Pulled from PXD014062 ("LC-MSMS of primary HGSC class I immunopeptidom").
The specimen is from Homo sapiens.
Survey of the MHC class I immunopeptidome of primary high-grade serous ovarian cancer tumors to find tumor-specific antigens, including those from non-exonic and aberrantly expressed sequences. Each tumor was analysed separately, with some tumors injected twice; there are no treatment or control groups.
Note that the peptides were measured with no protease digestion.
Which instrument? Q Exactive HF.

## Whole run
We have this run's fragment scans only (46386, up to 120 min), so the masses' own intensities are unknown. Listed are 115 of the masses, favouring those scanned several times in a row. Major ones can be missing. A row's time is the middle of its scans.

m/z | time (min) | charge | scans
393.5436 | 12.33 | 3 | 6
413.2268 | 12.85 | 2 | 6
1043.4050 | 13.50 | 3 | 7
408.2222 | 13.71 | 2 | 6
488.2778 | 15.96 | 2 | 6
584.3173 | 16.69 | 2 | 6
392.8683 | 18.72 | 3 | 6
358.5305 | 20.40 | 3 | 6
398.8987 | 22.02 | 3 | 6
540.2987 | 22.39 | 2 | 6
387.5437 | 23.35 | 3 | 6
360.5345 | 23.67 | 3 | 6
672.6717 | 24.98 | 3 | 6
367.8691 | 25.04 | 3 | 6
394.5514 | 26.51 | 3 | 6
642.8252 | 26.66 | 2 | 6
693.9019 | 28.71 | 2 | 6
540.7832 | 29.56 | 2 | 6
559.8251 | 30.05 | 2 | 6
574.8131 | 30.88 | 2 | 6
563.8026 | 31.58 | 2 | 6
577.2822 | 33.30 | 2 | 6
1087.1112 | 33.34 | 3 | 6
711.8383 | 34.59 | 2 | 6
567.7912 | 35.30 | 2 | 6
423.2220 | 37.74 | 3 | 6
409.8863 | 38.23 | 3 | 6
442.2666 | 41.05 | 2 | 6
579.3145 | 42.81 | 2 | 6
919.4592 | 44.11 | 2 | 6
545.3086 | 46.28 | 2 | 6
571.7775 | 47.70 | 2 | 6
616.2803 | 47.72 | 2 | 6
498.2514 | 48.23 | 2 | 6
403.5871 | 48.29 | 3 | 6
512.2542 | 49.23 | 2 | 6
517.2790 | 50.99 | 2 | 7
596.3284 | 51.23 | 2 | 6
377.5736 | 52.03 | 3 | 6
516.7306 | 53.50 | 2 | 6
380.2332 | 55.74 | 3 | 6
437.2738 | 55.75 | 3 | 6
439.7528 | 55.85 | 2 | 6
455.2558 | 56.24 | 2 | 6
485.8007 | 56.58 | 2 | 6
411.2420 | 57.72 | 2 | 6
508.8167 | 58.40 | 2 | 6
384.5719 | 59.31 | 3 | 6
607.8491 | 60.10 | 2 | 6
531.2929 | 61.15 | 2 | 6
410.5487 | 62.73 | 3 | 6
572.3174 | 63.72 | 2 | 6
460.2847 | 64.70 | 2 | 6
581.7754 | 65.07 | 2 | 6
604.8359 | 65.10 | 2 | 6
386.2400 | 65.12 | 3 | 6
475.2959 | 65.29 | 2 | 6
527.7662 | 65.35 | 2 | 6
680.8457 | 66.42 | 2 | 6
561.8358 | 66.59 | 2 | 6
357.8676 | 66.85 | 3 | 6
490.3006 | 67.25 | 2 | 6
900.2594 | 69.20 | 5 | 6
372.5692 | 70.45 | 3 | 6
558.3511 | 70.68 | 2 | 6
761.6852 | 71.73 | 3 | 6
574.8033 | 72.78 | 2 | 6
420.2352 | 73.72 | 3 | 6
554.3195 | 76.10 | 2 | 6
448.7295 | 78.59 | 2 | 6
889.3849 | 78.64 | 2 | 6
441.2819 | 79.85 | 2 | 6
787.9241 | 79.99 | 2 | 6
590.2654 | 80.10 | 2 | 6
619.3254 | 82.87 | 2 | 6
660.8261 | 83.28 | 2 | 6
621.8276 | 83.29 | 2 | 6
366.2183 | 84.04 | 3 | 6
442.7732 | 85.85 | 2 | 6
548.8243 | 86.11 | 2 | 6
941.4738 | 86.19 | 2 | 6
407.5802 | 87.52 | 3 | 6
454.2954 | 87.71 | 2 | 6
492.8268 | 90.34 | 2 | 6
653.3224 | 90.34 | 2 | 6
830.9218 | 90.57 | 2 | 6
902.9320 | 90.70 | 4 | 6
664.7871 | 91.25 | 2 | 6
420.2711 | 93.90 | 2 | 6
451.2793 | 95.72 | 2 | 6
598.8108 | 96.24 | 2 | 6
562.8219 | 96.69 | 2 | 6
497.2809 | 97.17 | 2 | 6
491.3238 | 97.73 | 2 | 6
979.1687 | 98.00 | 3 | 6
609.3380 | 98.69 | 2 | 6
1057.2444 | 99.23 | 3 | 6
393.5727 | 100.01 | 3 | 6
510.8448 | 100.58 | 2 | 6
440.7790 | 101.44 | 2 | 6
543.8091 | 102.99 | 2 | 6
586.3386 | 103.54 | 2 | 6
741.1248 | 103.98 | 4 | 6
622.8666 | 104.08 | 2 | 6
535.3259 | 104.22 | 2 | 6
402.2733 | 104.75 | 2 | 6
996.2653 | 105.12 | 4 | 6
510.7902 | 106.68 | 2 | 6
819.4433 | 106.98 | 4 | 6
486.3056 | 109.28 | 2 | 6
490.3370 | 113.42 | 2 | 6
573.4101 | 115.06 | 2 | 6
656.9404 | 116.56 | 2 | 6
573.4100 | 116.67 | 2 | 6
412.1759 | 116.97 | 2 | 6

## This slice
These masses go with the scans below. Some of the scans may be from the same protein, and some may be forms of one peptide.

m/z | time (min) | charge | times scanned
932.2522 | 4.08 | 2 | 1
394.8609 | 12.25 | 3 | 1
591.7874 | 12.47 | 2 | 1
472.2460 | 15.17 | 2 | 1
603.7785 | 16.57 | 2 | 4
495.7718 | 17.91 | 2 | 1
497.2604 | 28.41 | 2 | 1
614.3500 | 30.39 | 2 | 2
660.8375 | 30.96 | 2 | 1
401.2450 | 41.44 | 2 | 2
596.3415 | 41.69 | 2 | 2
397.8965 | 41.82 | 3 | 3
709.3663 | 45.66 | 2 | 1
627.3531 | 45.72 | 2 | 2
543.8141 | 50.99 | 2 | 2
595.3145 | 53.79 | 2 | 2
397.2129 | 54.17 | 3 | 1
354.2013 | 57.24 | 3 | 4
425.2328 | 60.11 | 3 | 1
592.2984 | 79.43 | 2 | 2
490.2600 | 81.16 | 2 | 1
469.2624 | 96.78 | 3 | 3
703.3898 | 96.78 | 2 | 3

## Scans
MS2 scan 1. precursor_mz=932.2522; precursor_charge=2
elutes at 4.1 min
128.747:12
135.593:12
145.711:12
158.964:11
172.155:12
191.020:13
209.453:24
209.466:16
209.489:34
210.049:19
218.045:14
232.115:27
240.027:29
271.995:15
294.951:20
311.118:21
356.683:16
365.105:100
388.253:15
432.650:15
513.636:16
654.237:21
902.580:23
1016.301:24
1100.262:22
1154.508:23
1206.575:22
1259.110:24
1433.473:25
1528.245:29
Fragment assignments: -
Best hit: unknown

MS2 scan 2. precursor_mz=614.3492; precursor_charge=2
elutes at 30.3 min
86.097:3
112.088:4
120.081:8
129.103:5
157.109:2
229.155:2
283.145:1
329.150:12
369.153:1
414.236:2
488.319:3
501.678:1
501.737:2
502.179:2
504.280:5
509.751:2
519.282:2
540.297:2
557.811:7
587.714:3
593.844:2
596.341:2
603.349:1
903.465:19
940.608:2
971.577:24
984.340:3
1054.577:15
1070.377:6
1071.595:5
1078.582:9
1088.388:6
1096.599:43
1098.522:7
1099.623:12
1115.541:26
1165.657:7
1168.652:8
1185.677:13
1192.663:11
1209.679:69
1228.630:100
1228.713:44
Fragment assignments:
m/z 86.10: immonium L/I
m/z 112.09: immonium R-17
m/z 488.32: y4
m/z 540.30: b10-17(2+)
m/z 603.35: y5
m/z 1054.58: y10-17
m/z 1071.60: y10
m/z 1078.58: b10-18
m/z 1096.60: b10
Best hit: RPAGSRDTVRL
How sure: 0.90

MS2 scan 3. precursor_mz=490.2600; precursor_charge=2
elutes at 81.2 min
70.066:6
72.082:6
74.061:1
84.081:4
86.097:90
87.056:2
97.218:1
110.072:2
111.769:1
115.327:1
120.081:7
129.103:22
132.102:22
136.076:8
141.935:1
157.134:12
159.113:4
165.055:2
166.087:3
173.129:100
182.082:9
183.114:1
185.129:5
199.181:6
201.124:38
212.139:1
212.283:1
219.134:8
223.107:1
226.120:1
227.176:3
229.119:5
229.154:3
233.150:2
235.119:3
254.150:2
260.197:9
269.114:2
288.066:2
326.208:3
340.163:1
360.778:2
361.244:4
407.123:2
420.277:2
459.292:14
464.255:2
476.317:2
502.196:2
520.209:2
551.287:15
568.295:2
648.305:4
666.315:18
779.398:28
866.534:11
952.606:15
Fragment assignments:
m/z 74.06: immonium T
m/z 84.08: immonium K-17
m/z 86.10: immonium L/I
m/z 132.10: y1
m/z 173.13: a2
m/z 183.11: b2-18
m/z 199.18: internal LL-28
m/z 201.12: b2
m/z 227.18: internal LL
m/z 229.12: internal LD
m/z 260.20: y2
m/z 361.24: y3
m/z 407.12: internal DSCT
m/z 464.26: y4
m/z 551.29: y5
m/z 648.31: y6-18
m/z 666.32: y6
m/z 779.40: y7
Best hit: SLLDSCTKL
How sure: 0.99

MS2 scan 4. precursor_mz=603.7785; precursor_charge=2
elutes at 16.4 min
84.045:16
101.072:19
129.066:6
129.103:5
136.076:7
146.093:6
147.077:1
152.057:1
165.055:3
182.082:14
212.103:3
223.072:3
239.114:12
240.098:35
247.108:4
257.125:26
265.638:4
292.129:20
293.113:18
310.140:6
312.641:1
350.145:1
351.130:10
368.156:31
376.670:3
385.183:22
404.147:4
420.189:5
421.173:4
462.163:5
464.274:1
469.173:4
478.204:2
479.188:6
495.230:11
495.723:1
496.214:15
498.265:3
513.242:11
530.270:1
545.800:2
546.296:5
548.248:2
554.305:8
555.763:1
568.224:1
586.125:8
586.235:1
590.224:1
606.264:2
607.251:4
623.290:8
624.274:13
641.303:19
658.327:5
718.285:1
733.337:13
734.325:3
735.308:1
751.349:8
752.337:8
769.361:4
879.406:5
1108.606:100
Fragment assignments:
m/z 84.05: immonium Q-17
m/z 101.07: a1
m/z 136.08: immonium Y
m/z 182.08: y1
m/z 239.11: b2-18
m/z 240.10: b2-17
m/z 257.13: b2
m/z 292.13: y2-18
m/z 293.11: y2-17
m/z 310.14: y2
m/z 368.16: b3-17
m/z 385.18: b3
m/z 420.19: y3-18
m/z 421.17: y3-17
m/z 495.23: b4-18
m/z 496.21: b4-17
m/z 513.24: b4
m/z 548.25: y4-18
m/z 623.29: b5-18
m/z 624.27: b5-17
m/z 641.30: b5
m/z 751.35: b6-18
m/z 752.34: b6-17
m/z 769.36: b6
m/z 879.41: b7-18
Best hit: QQQQQQQQY
How sure: 0.99

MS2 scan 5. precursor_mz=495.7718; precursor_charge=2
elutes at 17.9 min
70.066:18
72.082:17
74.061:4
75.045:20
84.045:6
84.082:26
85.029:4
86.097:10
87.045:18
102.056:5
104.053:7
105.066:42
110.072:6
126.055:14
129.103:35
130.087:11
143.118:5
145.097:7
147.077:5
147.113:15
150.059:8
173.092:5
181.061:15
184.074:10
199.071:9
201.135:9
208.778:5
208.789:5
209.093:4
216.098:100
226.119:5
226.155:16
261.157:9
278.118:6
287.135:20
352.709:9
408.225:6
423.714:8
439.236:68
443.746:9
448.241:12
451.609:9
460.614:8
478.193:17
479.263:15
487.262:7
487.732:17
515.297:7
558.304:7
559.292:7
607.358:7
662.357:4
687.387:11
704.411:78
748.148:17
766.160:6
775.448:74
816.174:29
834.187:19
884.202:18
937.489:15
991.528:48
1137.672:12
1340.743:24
Fragment assignments:
m/z 70.07: immonium P
m/z 84.05: immonium Q-17
m/z 84.08: immonium K-17
m/z 129.10: y1-18
m/z 130.09: y1-17
m/z 147.11: y1
m/z 199.07: b2-17
m/z 216.10: b2
m/z 261.16: y2
m/z 287.14: b3
m/z 352.71: y6(2+)
m/z 408.23: y3
m/z 443.75: y8-17(2+)
m/z 479.26: y4
m/z 487.26: p-17(2+)
m/z 558.30: internal PKAFN
m/z 607.36: y5
m/z 687.39: y6-17
m/z 704.41: y6
m/z 775.45: y7
Best hit: SQAPKAFNK
How sure: 0.99

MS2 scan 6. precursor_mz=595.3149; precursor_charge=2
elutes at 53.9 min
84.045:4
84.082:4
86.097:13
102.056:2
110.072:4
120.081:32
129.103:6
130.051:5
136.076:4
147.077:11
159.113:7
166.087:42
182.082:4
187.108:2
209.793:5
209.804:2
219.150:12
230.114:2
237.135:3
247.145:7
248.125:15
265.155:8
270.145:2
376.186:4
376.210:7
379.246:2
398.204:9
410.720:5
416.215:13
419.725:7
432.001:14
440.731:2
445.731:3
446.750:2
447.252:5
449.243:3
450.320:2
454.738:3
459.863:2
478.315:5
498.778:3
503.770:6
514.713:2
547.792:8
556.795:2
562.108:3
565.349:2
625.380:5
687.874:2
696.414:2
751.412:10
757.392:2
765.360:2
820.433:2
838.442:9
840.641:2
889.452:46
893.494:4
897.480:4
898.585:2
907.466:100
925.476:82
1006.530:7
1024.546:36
Fragment assignments:
m/z 84.05: immonium E-18
m/z 84.08: immonium K-17
m/z 86.10: immonium L/I
m/z 102.06: immonium E
m/z 110.07: immonium H
m/z 120.08: immonium F
m/z 159.11: internal VS-28
m/z 166.09: y1
m/z 187.11: internal VS
m/z 237.14: internal HV
m/z 247.15: y2-18
m/z 265.16: y2
m/z 376.21: b7(2+)
m/z 379.25: b3
m/z 410.72: b8-18(2+)
m/z 419.73: b8(2+)
m/z 450.32: a4
m/z 478.32: b4
m/z 503.77: b10-18(2+)
m/z 565.35: b5
m/z 751.41: b7
m/z 820.43: b8-18
m/z 838.44: b8
m/z 897.48: a9
m/z 907.47: b9-18
m/z 925.48: b9
m/z 1006.53: b10-18
m/z 1024.55: b10
Best hit: KLHVSGESSVF
How sure: 0.99

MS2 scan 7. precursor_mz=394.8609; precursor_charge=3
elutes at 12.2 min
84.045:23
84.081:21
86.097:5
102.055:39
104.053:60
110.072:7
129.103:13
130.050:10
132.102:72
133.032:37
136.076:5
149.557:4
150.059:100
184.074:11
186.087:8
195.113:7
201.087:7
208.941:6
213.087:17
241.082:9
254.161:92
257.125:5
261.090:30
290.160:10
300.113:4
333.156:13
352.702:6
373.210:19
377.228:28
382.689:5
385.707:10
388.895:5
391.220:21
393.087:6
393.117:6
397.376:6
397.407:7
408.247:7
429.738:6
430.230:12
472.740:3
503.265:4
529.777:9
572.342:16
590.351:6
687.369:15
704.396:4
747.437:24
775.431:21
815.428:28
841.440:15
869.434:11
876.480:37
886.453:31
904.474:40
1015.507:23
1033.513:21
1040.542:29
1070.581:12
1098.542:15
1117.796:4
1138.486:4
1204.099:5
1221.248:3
Fragment assignments:
m/z 84.05: immonium E-18
m/z 84.08: immonium K-17
m/z 102.06: immonium E
m/z 104.05: immonium M
m/z 110.07: immonium H
m/z 150.06: y1
m/z 186.09: internal AN
m/z 201.09: internal AE
m/z 254.16: b2
m/z 257.13: internal ANA
m/z 261.09: y2-18
m/z 352.70: b6(2+)
m/z 373.21: b3-18
m/z 391.22: b3
m/z 572.34: b5-18
m/z 590.35: b5
m/z 687.37: b6-17
m/z 704.40: b6
m/z 747.44: a7
m/z 775.43: b7
m/z 876.48: a8
m/z 904.47: b8
m/z 1015.51: b9-18
m/z 1033.51: b9
Best hit: RPHKANAEEM
How sure: 0.99

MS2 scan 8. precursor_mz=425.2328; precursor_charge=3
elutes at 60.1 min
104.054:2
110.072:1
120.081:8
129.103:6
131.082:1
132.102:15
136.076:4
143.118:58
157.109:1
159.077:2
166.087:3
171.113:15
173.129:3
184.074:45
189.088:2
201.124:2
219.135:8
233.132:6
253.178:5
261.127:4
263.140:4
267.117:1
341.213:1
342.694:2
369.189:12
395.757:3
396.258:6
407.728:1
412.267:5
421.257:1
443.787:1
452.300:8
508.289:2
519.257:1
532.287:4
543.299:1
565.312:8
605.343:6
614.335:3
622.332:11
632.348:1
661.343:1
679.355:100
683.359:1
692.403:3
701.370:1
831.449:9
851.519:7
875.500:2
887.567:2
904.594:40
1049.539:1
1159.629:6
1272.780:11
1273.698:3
Fragment assignments: -
Best hit: no peptide assigned

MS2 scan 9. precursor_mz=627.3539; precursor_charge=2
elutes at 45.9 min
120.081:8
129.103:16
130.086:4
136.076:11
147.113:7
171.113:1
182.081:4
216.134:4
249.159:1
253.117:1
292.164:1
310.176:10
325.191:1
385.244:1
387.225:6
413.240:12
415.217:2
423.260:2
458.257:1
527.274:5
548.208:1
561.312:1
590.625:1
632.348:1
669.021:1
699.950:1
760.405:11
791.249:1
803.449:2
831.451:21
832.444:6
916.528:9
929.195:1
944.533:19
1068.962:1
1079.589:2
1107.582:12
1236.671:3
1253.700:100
Fragment assignments:
m/z 129.10: y1-18
m/z 130.09: y1-17
m/z 136.08: immonium Y
m/z 147.11: y1
m/z 292.16: y2-18
m/z 310.18: y2
m/z 423.26: y3
m/z 561.31: b4
m/z 632.35: b5
m/z 760.41: b6
m/z 803.45: a7
m/z 831.45: b7
m/z 944.53: b8
m/z 1107.58: b9
m/z 1253.70: p
Best hit: RLYQAQALYK
How sure: 0.99

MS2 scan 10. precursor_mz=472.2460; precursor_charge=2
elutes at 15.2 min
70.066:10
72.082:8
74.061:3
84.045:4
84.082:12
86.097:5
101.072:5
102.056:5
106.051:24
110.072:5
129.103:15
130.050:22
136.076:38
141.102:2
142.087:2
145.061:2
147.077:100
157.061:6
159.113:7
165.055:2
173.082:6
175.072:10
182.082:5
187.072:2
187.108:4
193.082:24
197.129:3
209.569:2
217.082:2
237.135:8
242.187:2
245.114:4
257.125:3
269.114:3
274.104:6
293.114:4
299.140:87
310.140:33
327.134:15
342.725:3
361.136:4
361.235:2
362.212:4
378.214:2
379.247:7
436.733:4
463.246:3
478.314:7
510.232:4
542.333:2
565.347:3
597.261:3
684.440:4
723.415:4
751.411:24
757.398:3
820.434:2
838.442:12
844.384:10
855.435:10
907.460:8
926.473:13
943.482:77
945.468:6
Relative to scan 6, this peptide measures about 246.14 Da lighter. Shared peaks include that scan's b3, b4, b5, b7 and b8.
Fragment assignments:
m/z 72.08: immonium V
m/z 84.05: immonium E-18
m/z 84.08: immonium K-17
m/z 86.10: immonium L/I
m/z 102.06: immonium E
m/z 106.05: y1
m/z 110.07: immonium H
m/z 175.07: y2-18
m/z 193.08: y2
m/z 242.19: b2
m/z 274.10: internal SGE
m/z 361.14: y4-18
m/z 361.24: b3-18
m/z 379.25: b3
m/z 463.25: p-18(2+)
m/z 478.31: b4
m/z 565.35: b5
m/z 723.42: a7
m/z 751.41: b7
m/z 820.43: b8-18
m/z 838.44: b8
m/z 943.48: p
Best hit: KLHVSGESS
How sure: 0.99

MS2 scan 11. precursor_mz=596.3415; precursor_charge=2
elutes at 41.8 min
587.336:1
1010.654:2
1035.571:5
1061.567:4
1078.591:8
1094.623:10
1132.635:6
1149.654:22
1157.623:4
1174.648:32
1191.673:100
Fragment assignments: -
Best hit: no reliable match

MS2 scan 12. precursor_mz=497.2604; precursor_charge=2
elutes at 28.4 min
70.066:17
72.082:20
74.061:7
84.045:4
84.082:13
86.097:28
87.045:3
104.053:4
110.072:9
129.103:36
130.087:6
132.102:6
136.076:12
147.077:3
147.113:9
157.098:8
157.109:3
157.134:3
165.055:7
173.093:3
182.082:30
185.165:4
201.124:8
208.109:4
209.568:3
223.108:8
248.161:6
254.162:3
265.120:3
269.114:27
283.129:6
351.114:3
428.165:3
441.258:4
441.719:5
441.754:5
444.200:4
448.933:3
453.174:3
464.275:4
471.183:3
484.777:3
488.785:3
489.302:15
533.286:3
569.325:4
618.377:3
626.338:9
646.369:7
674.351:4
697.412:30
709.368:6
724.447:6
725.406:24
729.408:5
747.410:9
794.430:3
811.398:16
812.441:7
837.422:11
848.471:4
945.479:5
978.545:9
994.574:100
Fragment assignments:
m/z 72.08: immonium V
m/z 84.05: immonium Q-17
m/z 129.10: a2
m/z 136.08: immonium Y
m/z 157.10: b2
m/z 182.08: y1
m/z 269.11: y2
m/z 441.26: b4
m/z 626.34: b6
m/z 697.41: a7
m/z 709.37: y6
m/z 725.41: b7
m/z 794.43: b8-18
m/z 812.44: b8
m/z 837.42: y7
Best hit: GVQRQGVSY
How sure: 0.99

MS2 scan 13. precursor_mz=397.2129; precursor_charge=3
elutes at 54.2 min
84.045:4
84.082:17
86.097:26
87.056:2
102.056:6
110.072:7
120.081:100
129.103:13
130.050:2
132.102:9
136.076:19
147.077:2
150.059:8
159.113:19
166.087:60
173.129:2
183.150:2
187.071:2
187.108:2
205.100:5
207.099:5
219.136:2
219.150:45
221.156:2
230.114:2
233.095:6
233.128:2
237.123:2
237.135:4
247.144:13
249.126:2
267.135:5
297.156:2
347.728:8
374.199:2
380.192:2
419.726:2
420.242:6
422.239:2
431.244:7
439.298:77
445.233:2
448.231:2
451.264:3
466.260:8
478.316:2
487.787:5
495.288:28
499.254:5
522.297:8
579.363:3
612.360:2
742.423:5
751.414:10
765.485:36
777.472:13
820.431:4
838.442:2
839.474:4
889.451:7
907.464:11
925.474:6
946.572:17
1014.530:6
Same neutral mass as scan 6, at another charge and at about the same time. Recurring here: scan 6's b4, b7, b8, b8(2+), b9 and y1.
Fragment assignments:
m/z 84.05: immonium E-18
m/z 84.08: immonium K-17
m/z 86.10: immonium L/I
m/z 102.06: immonium E
m/z 110.07: immonium H
m/z 120.08: immonium F
m/z 166.09: y1
m/z 247.14: y2-18
m/z 419.73: b8(2+)
m/z 478.32: b4
m/z 751.41: b7
m/z 820.43: b8-18
m/z 838.44: b8
m/z 907.46: b9-18
m/z 925.47: b9
Best hit: KLHVSGESSVF
How sure: 0.98

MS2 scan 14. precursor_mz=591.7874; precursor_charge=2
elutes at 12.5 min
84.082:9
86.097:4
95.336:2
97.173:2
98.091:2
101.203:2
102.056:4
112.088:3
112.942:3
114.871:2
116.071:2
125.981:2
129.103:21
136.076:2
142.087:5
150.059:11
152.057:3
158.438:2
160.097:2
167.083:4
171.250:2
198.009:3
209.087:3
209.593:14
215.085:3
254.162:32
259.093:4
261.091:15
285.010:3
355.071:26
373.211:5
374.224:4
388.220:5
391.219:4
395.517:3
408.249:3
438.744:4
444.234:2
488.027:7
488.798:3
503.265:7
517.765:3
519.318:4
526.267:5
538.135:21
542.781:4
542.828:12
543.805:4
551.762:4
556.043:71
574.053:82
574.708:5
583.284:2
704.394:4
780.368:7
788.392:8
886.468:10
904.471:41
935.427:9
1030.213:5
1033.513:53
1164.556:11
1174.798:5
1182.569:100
The same neutral mass as scan 7, in a different charge state and at about the same time. Recurring here: scan 7's b2, b3, b6, b8, b9 and y1.
Fragment assignments:
m/z 84.08: immonium K-17
m/z 102.06: immonium E
m/z 112.09: immonium R-17
m/z 150.06: y1
m/z 254.16: b2
m/z 261.09: y2-18
m/z 373.21: b3-18
m/z 388.22: b7(2+)
m/z 391.22: b3
m/z 444.23: b8-17(2+)
m/z 519.32: b4
m/z 583.28: p-17(2+)
m/z 704.39: b6
m/z 886.47: b8-18
m/z 904.47: b8
m/z 1033.51: b9
m/z 1182.57: p
Best hit: RPHKANAEEM
How sure: 0.99

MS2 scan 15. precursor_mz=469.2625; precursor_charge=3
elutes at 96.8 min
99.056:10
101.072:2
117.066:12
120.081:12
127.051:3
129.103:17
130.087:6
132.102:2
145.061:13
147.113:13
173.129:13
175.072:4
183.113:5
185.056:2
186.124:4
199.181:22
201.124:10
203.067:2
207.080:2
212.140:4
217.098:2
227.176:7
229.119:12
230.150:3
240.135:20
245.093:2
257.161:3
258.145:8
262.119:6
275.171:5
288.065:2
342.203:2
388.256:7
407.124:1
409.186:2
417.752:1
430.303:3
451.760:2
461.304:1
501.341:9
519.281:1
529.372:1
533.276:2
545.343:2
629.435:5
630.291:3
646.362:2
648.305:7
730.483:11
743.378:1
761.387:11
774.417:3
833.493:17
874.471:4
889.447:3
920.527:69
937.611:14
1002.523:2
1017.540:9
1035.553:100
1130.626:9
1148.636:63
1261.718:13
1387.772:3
Fragment assignments:
m/z 101.07: immonium Q
m/z 117.07: a2
m/z 127.05: b2-18
m/z 129.10: y1-18
m/z 130.09: y1-17
m/z 145.06: b2
m/z 147.11: y1
m/z 173.13: internal SL-28
m/z 175.07: internal DS-28
m/z 183.11: internal SL-18
m/z 185.06: internal DS-18
m/z 199.18: internal LL-28
m/z 201.12: internal SL
m/z 203.07: internal DS
m/z 227.18: internal LL
m/z 229.12: internal LD
m/z 230.15: a3
m/z 240.14: b3-18
m/z 257.16: y2-18
m/z 258.15: b3
m/z 275.17: y2
m/z 342.20: internal LLD
m/z 388.26: y3
m/z 407.12: internal DSCT
m/z 451.76: y8-18(2+)
m/z 501.34: y4
m/z 629.44: y5
m/z 730.48: y6
m/z 833.49: y7
m/z 920.53: y8
m/z 1017.54: y9-18
m/z 1035.55: y9
m/z 1130.63: y10-18
m/z 1148.64: y10
m/z 1261.72: y11
Best hit: GSLLDSCTKLLQK
How sure: 0.99

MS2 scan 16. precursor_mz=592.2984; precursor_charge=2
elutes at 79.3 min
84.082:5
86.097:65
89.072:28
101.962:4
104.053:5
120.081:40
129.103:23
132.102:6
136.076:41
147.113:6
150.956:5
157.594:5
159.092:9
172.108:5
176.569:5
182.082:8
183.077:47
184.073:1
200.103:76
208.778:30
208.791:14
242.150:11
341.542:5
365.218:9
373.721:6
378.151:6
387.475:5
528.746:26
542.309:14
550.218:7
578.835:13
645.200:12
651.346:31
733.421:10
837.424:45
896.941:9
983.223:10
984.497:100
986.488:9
Fragment assignments:
m/z 84.08: immonium K-17
m/z 120.08: immonium F
m/z 129.10: y1-18
m/z 147.11: y1
m/z 159.09: immonium W
m/z 172.11: a2
m/z 183.08: b2-17
m/z 200.10: b2
m/z 365.22: y3
m/z 651.35: y6
m/z 837.42: y7
m/z 984.50: y8
Best hit: AQFWNATFAK
How sure: 0.99

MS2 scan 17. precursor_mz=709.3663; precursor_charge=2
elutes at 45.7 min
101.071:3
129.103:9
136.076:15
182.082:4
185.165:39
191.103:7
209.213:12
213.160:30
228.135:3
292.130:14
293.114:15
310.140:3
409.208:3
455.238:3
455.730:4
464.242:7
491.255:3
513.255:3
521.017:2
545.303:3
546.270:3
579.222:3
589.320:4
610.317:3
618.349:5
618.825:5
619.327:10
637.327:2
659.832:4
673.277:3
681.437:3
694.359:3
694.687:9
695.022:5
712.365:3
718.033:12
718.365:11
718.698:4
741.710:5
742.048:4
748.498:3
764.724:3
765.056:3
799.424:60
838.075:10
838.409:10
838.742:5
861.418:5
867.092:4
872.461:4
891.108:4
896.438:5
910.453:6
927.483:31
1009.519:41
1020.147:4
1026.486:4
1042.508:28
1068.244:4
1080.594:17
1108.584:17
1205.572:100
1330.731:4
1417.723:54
Fragment assignments:
m/z 101.07: immonium Q
m/z 136.08: immonium Y
m/z 182.08: y1
m/z 185.17: a2
m/z 213.16: b2
m/z 228.14: internal VQ
m/z 292.13: y2-18
m/z 293.11: y2-17
m/z 310.14: y2
m/z 409.21: y3
m/z 455.73: y7-17(2+)
m/z 464.24: y7(2+)
m/z 491.26: b4
m/z 546.27: y4
m/z 610.32: b10-17(2+)
m/z 618.35: internal PRHVQ
m/z 618.83: b10(2+)
m/z 659.83: y10(2+)
m/z 799.42: y6
m/z 872.46: b7
m/z 910.45: y7-17
m/z 927.48: y7
m/z 1009.52: b8
m/z 1042.51: y8
m/z 1080.59: a9
m/z 1108.58: b9
m/z 1205.57: y9
m/z 1417.72: p
Best hit: VLYDQPRHVQY
How sure: 0.99

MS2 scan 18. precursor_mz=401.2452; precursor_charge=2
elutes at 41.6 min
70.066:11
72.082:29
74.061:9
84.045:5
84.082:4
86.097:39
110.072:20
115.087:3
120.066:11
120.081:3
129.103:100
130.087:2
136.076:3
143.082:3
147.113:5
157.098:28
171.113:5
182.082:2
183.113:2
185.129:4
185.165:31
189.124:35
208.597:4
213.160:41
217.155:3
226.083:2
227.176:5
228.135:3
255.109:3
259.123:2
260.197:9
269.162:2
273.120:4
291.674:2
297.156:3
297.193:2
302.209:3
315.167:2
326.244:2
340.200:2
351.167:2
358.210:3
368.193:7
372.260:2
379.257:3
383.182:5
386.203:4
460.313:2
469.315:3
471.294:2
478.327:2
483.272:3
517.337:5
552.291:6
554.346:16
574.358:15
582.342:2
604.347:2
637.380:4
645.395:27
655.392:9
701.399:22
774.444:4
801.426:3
Fragment assignments:
m/z 72.08: immonium V
m/z 84.08: immonium K-17
m/z 86.10: immonium L/I
m/z 129.10: a2
m/z 130.09: y1-17
m/z 147.11: y1
m/z 157.10: b2
m/z 171.11: internal VA
m/z 227.18: internal IL
m/z 228.14: b3
m/z 260.20: y2
m/z 273.12: internal AGGS
m/z 315.17: internal GGSI
m/z 460.31: y4
m/z 517.34: y5
m/z 574.36: y6
m/z 645.40: y7
Best hit: GVAGGSILK
How sure: 0.99

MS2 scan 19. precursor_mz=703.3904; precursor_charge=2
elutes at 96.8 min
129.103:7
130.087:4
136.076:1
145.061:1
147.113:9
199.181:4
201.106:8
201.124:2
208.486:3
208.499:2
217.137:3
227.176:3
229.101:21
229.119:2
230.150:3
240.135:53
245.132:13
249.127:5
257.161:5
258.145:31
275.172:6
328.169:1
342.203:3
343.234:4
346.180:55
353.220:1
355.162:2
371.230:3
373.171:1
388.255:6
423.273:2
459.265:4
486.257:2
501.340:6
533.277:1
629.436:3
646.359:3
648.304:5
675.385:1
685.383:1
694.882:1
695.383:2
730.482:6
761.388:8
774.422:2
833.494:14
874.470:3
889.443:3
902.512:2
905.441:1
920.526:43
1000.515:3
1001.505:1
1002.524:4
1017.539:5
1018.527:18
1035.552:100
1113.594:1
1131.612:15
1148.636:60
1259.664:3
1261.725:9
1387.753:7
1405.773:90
Same neutral mass as scan 15, in a different charge state and at about the same time. Recurring here: scan 15's y4, y5, y6, y7, y8, y9, y10 and y11.
Fragment assignments:
m/z 129.10: y1-18
m/z 130.09: y1-17
m/z 145.06: b2
m/z 147.11: y1
m/z 199.18: internal LL-28
m/z 201.12: internal SL
m/z 227.18: internal LL
m/z 229.12: internal LD
m/z 230.15: a3
m/z 240.14: b3-18
m/z 257.16: y2-18
m/z 258.15: b3
m/z 275.17: y2
m/z 342.20: internal LLD
m/z 343.23: a4
m/z 353.22: b4-18
m/z 371.23: b4
m/z 388.26: y3
m/z 486.26: b5
m/z 501.34: y4
m/z 629.44: y5
m/z 694.88: p-17(2+)
m/z 730.48: y6
m/z 833.49: y7
m/z 902.51: y8-18
m/z 905.44: b9
m/z 920.53: y8
m/z 1000.52: b10-18
m/z 1001.51: b10-17
m/z 1017.54: y9-18
m/z 1018.53: b10
m/z 1035.55: y9
m/z 1113.59: b11-18
m/z 1131.61: b11
m/z 1148.64: y10
m/z 1259.66: b12
m/z 1261.73: y11
m/z 1405.77: p
Best hit: GSLLDSCTKLLQK
How sure: 0.99

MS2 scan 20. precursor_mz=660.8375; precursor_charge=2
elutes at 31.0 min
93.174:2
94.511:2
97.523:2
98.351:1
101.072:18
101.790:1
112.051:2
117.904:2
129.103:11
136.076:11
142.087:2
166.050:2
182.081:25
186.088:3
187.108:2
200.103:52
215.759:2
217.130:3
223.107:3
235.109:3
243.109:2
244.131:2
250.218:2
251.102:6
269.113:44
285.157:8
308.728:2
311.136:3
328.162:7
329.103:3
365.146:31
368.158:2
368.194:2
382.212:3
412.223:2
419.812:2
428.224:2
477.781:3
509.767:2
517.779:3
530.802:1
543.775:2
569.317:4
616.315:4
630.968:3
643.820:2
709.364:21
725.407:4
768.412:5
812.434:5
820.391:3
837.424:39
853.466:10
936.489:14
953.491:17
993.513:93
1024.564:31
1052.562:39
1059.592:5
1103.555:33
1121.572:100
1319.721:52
Relative to scan 12, this peptide measures about 327.15 Da heavier. Shared peaks include scan 12's y1, y2, y6 and y7. Shifted by that mass: scan 12's b4 to 768.41 (b7 here), b6 to 953.49 (b9 here), b7 to 1052.56 (b10 here).
Fragment assignments:
m/z 101.07: immonium Q
m/z 136.08: immonium Y
m/z 182.08: y1
m/z 186.09: internal QG
m/z 187.11: internal VS
m/z 200.10: b2
m/z 244.13: internal GVS
m/z 251.10: y2-18
m/z 269.11: y2
m/z 285.16: internal QGV
m/z 311.14: b3-17
m/z 328.16: b3
m/z 368.16: b4-17
m/z 517.78: b10-18(2+)
m/z 616.32: y11-18(2+)
m/z 709.36: y6
m/z 768.41: b7
m/z 820.39: y7-17
m/z 837.42: y7
m/z 936.49: y8
m/z 953.49: b9
m/z 993.51: y9
m/z 1024.56: a10
m/z 1052.56: b10
m/z 1103.56: y10-18
m/z 1121.57: y10
Best hit: AQQGVQRQGVSY
How sure: 0.99

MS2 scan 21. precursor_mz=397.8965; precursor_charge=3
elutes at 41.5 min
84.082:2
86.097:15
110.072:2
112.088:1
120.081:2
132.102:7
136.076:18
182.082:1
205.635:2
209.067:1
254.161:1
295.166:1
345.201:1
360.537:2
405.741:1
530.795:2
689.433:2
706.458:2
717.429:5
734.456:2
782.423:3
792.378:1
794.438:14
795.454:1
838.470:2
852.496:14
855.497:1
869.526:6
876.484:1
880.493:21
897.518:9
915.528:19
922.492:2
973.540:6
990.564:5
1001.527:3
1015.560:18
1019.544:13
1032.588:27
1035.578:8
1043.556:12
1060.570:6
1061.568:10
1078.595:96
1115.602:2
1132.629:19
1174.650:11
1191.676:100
Fragment assignments:
m/z 86.10: immonium L/I
m/z 112.09: immonium R-17
m/z 132.10: y1
m/z 136.08: immonium Y
m/z 205.64: b3(2+)
m/z 254.16: b2
m/z 295.17: y2
m/z 530.80: b8(2+)
m/z 706.46: a6
m/z 717.43: b6-17
m/z 734.46: b6
m/z 782.42: y6
m/z 869.53: a7
m/z 880.49: b7-17
m/z 897.52: b7
m/z 1035.58: y8
m/z 1043.56: b8-17
m/z 1191.68: p
Best hit: RPRPRAYYL
How sure: 0.99

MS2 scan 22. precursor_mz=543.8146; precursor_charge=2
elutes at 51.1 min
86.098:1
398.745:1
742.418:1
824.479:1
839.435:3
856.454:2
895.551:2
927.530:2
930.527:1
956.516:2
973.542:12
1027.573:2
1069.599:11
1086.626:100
Fragment assignments:
m/z 86.10: immonium L/I
m/z 742.42: b6
m/z 839.44: b7-17
m/z 856.45: b7
m/z 930.53: y8
m/z 1086.63: p
Best hit: RAMQVRNVL
How sure: 0.90

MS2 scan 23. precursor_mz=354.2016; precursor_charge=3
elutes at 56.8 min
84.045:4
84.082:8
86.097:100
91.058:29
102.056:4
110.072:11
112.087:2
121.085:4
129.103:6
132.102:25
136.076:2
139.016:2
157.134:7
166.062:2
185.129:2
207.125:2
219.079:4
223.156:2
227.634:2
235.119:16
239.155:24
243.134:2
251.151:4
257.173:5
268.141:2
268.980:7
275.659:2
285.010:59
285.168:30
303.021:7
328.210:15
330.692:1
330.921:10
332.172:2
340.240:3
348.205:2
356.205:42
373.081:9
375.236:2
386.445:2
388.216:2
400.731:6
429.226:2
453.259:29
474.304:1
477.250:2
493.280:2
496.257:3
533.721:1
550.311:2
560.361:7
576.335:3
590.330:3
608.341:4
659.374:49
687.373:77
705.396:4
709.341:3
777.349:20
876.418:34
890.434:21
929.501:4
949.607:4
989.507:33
Fragment assignments:
m/z 84.05: immonium E-18
m/z 86.10: immonium L/I
m/z 102.06: immonium E
m/z 110.07: immonium H
m/z 112.09: immonium R-17
m/z 132.10: y1
m/z 207.13: internal PH-28
m/z 223.16: internal HI-28
m/z 235.12: internal PH
m/z 243.13: y2-18
m/z 251.15: internal HI
m/z 257.17: a2
m/z 268.14: b2-17
m/z 275.66: b5(2+)
m/z 285.17: b2
m/z 328.21: a3
m/z 332.17: internal PPH
m/z 348.21: internal PHI
m/z 356.21: b3
m/z 400.73: b7(2+)
m/z 453.26: b4
m/z 477.25: internal PHIE
m/z 493.28: y4-18
m/z 550.31: b5
m/z 590.33: y5-18
m/z 608.34: y5
m/z 659.37: a6
m/z 687.37: b6
m/z 705.40: y6
m/z 929.50: b8
Best hit: RQAPPHIEL
How sure: 0.99

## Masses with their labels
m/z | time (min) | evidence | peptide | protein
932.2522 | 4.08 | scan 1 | unknown | -
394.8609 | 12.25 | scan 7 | RPHKANAEEM | HDAC1
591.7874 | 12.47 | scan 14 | RPHKANAEEM | HDAC1
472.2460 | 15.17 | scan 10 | KLHVSGESS | ZNF814 (or a close relative)
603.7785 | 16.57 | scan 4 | QQQQQQQQY | MED12
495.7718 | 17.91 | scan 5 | SQAPKAFNK | MISP
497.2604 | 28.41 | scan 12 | GVQRQGVSY | MISP
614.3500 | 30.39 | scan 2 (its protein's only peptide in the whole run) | RPAGSRDTVRL | ZBTB42 (rests on one peptide)
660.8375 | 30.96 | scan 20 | AQQGVQRQGVSY | MISP
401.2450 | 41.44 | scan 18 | GVAGGSILK | EIF2S3 (or a close relative)
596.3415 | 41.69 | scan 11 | unknown | -
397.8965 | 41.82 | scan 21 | RPRPRAYYL | MED12
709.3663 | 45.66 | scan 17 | VLYDQPRHVQY | MED12
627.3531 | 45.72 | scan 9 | RLYQAQALYK | IFT70B (or a close relative)
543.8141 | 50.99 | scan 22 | RAMQVRNVL | IFT80
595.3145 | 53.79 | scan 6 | KLHVSGESSVF | ZNF814 (or a close relative)
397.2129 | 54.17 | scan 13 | KLHVSGESSVF | ZNF814 (or a close relative)
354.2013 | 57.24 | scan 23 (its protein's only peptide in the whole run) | RQAPPHIEL | PALM2AKAP2 (rests on one peptide)
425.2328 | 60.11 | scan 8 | unknown | -
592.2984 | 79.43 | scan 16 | AQFWNATFAK | RIF1
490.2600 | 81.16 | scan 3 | SLLDSCTKL | CCT4
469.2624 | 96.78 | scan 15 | GSLLDSCTKLLQK | CCT4
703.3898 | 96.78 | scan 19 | GSLLDSCTKLLQK | CCT4

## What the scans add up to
- Scans 3, 15 and 19: 2 peptides of T-complex protein 1 subunit delta (CCT4, P50991). These scans cover residues 114-126 of its 539 residues.
- Scans 4, 17 and 21: 3 peptides of Mediator of RNA polymerase II transcription subunit 12 (MED12, Q93074). These scans cover residues 724-734, 1731-1739 and 2069-2077 of its 2177 residues.
- Scans 5, 12 and 20: 3 peptides of Mitotic interactor and substrate of PLK1 (MISP, Q8IVT2). These scans cover residues 57-68 and 228-236 of its 679 residues.
- Scans 6, 10 and 13: 2 peptides of Zinc finger protein 814 (ZNF814, B7Z6K7). These scans cover residues 162-172 of its 855 residues. Each could also come from a close relative.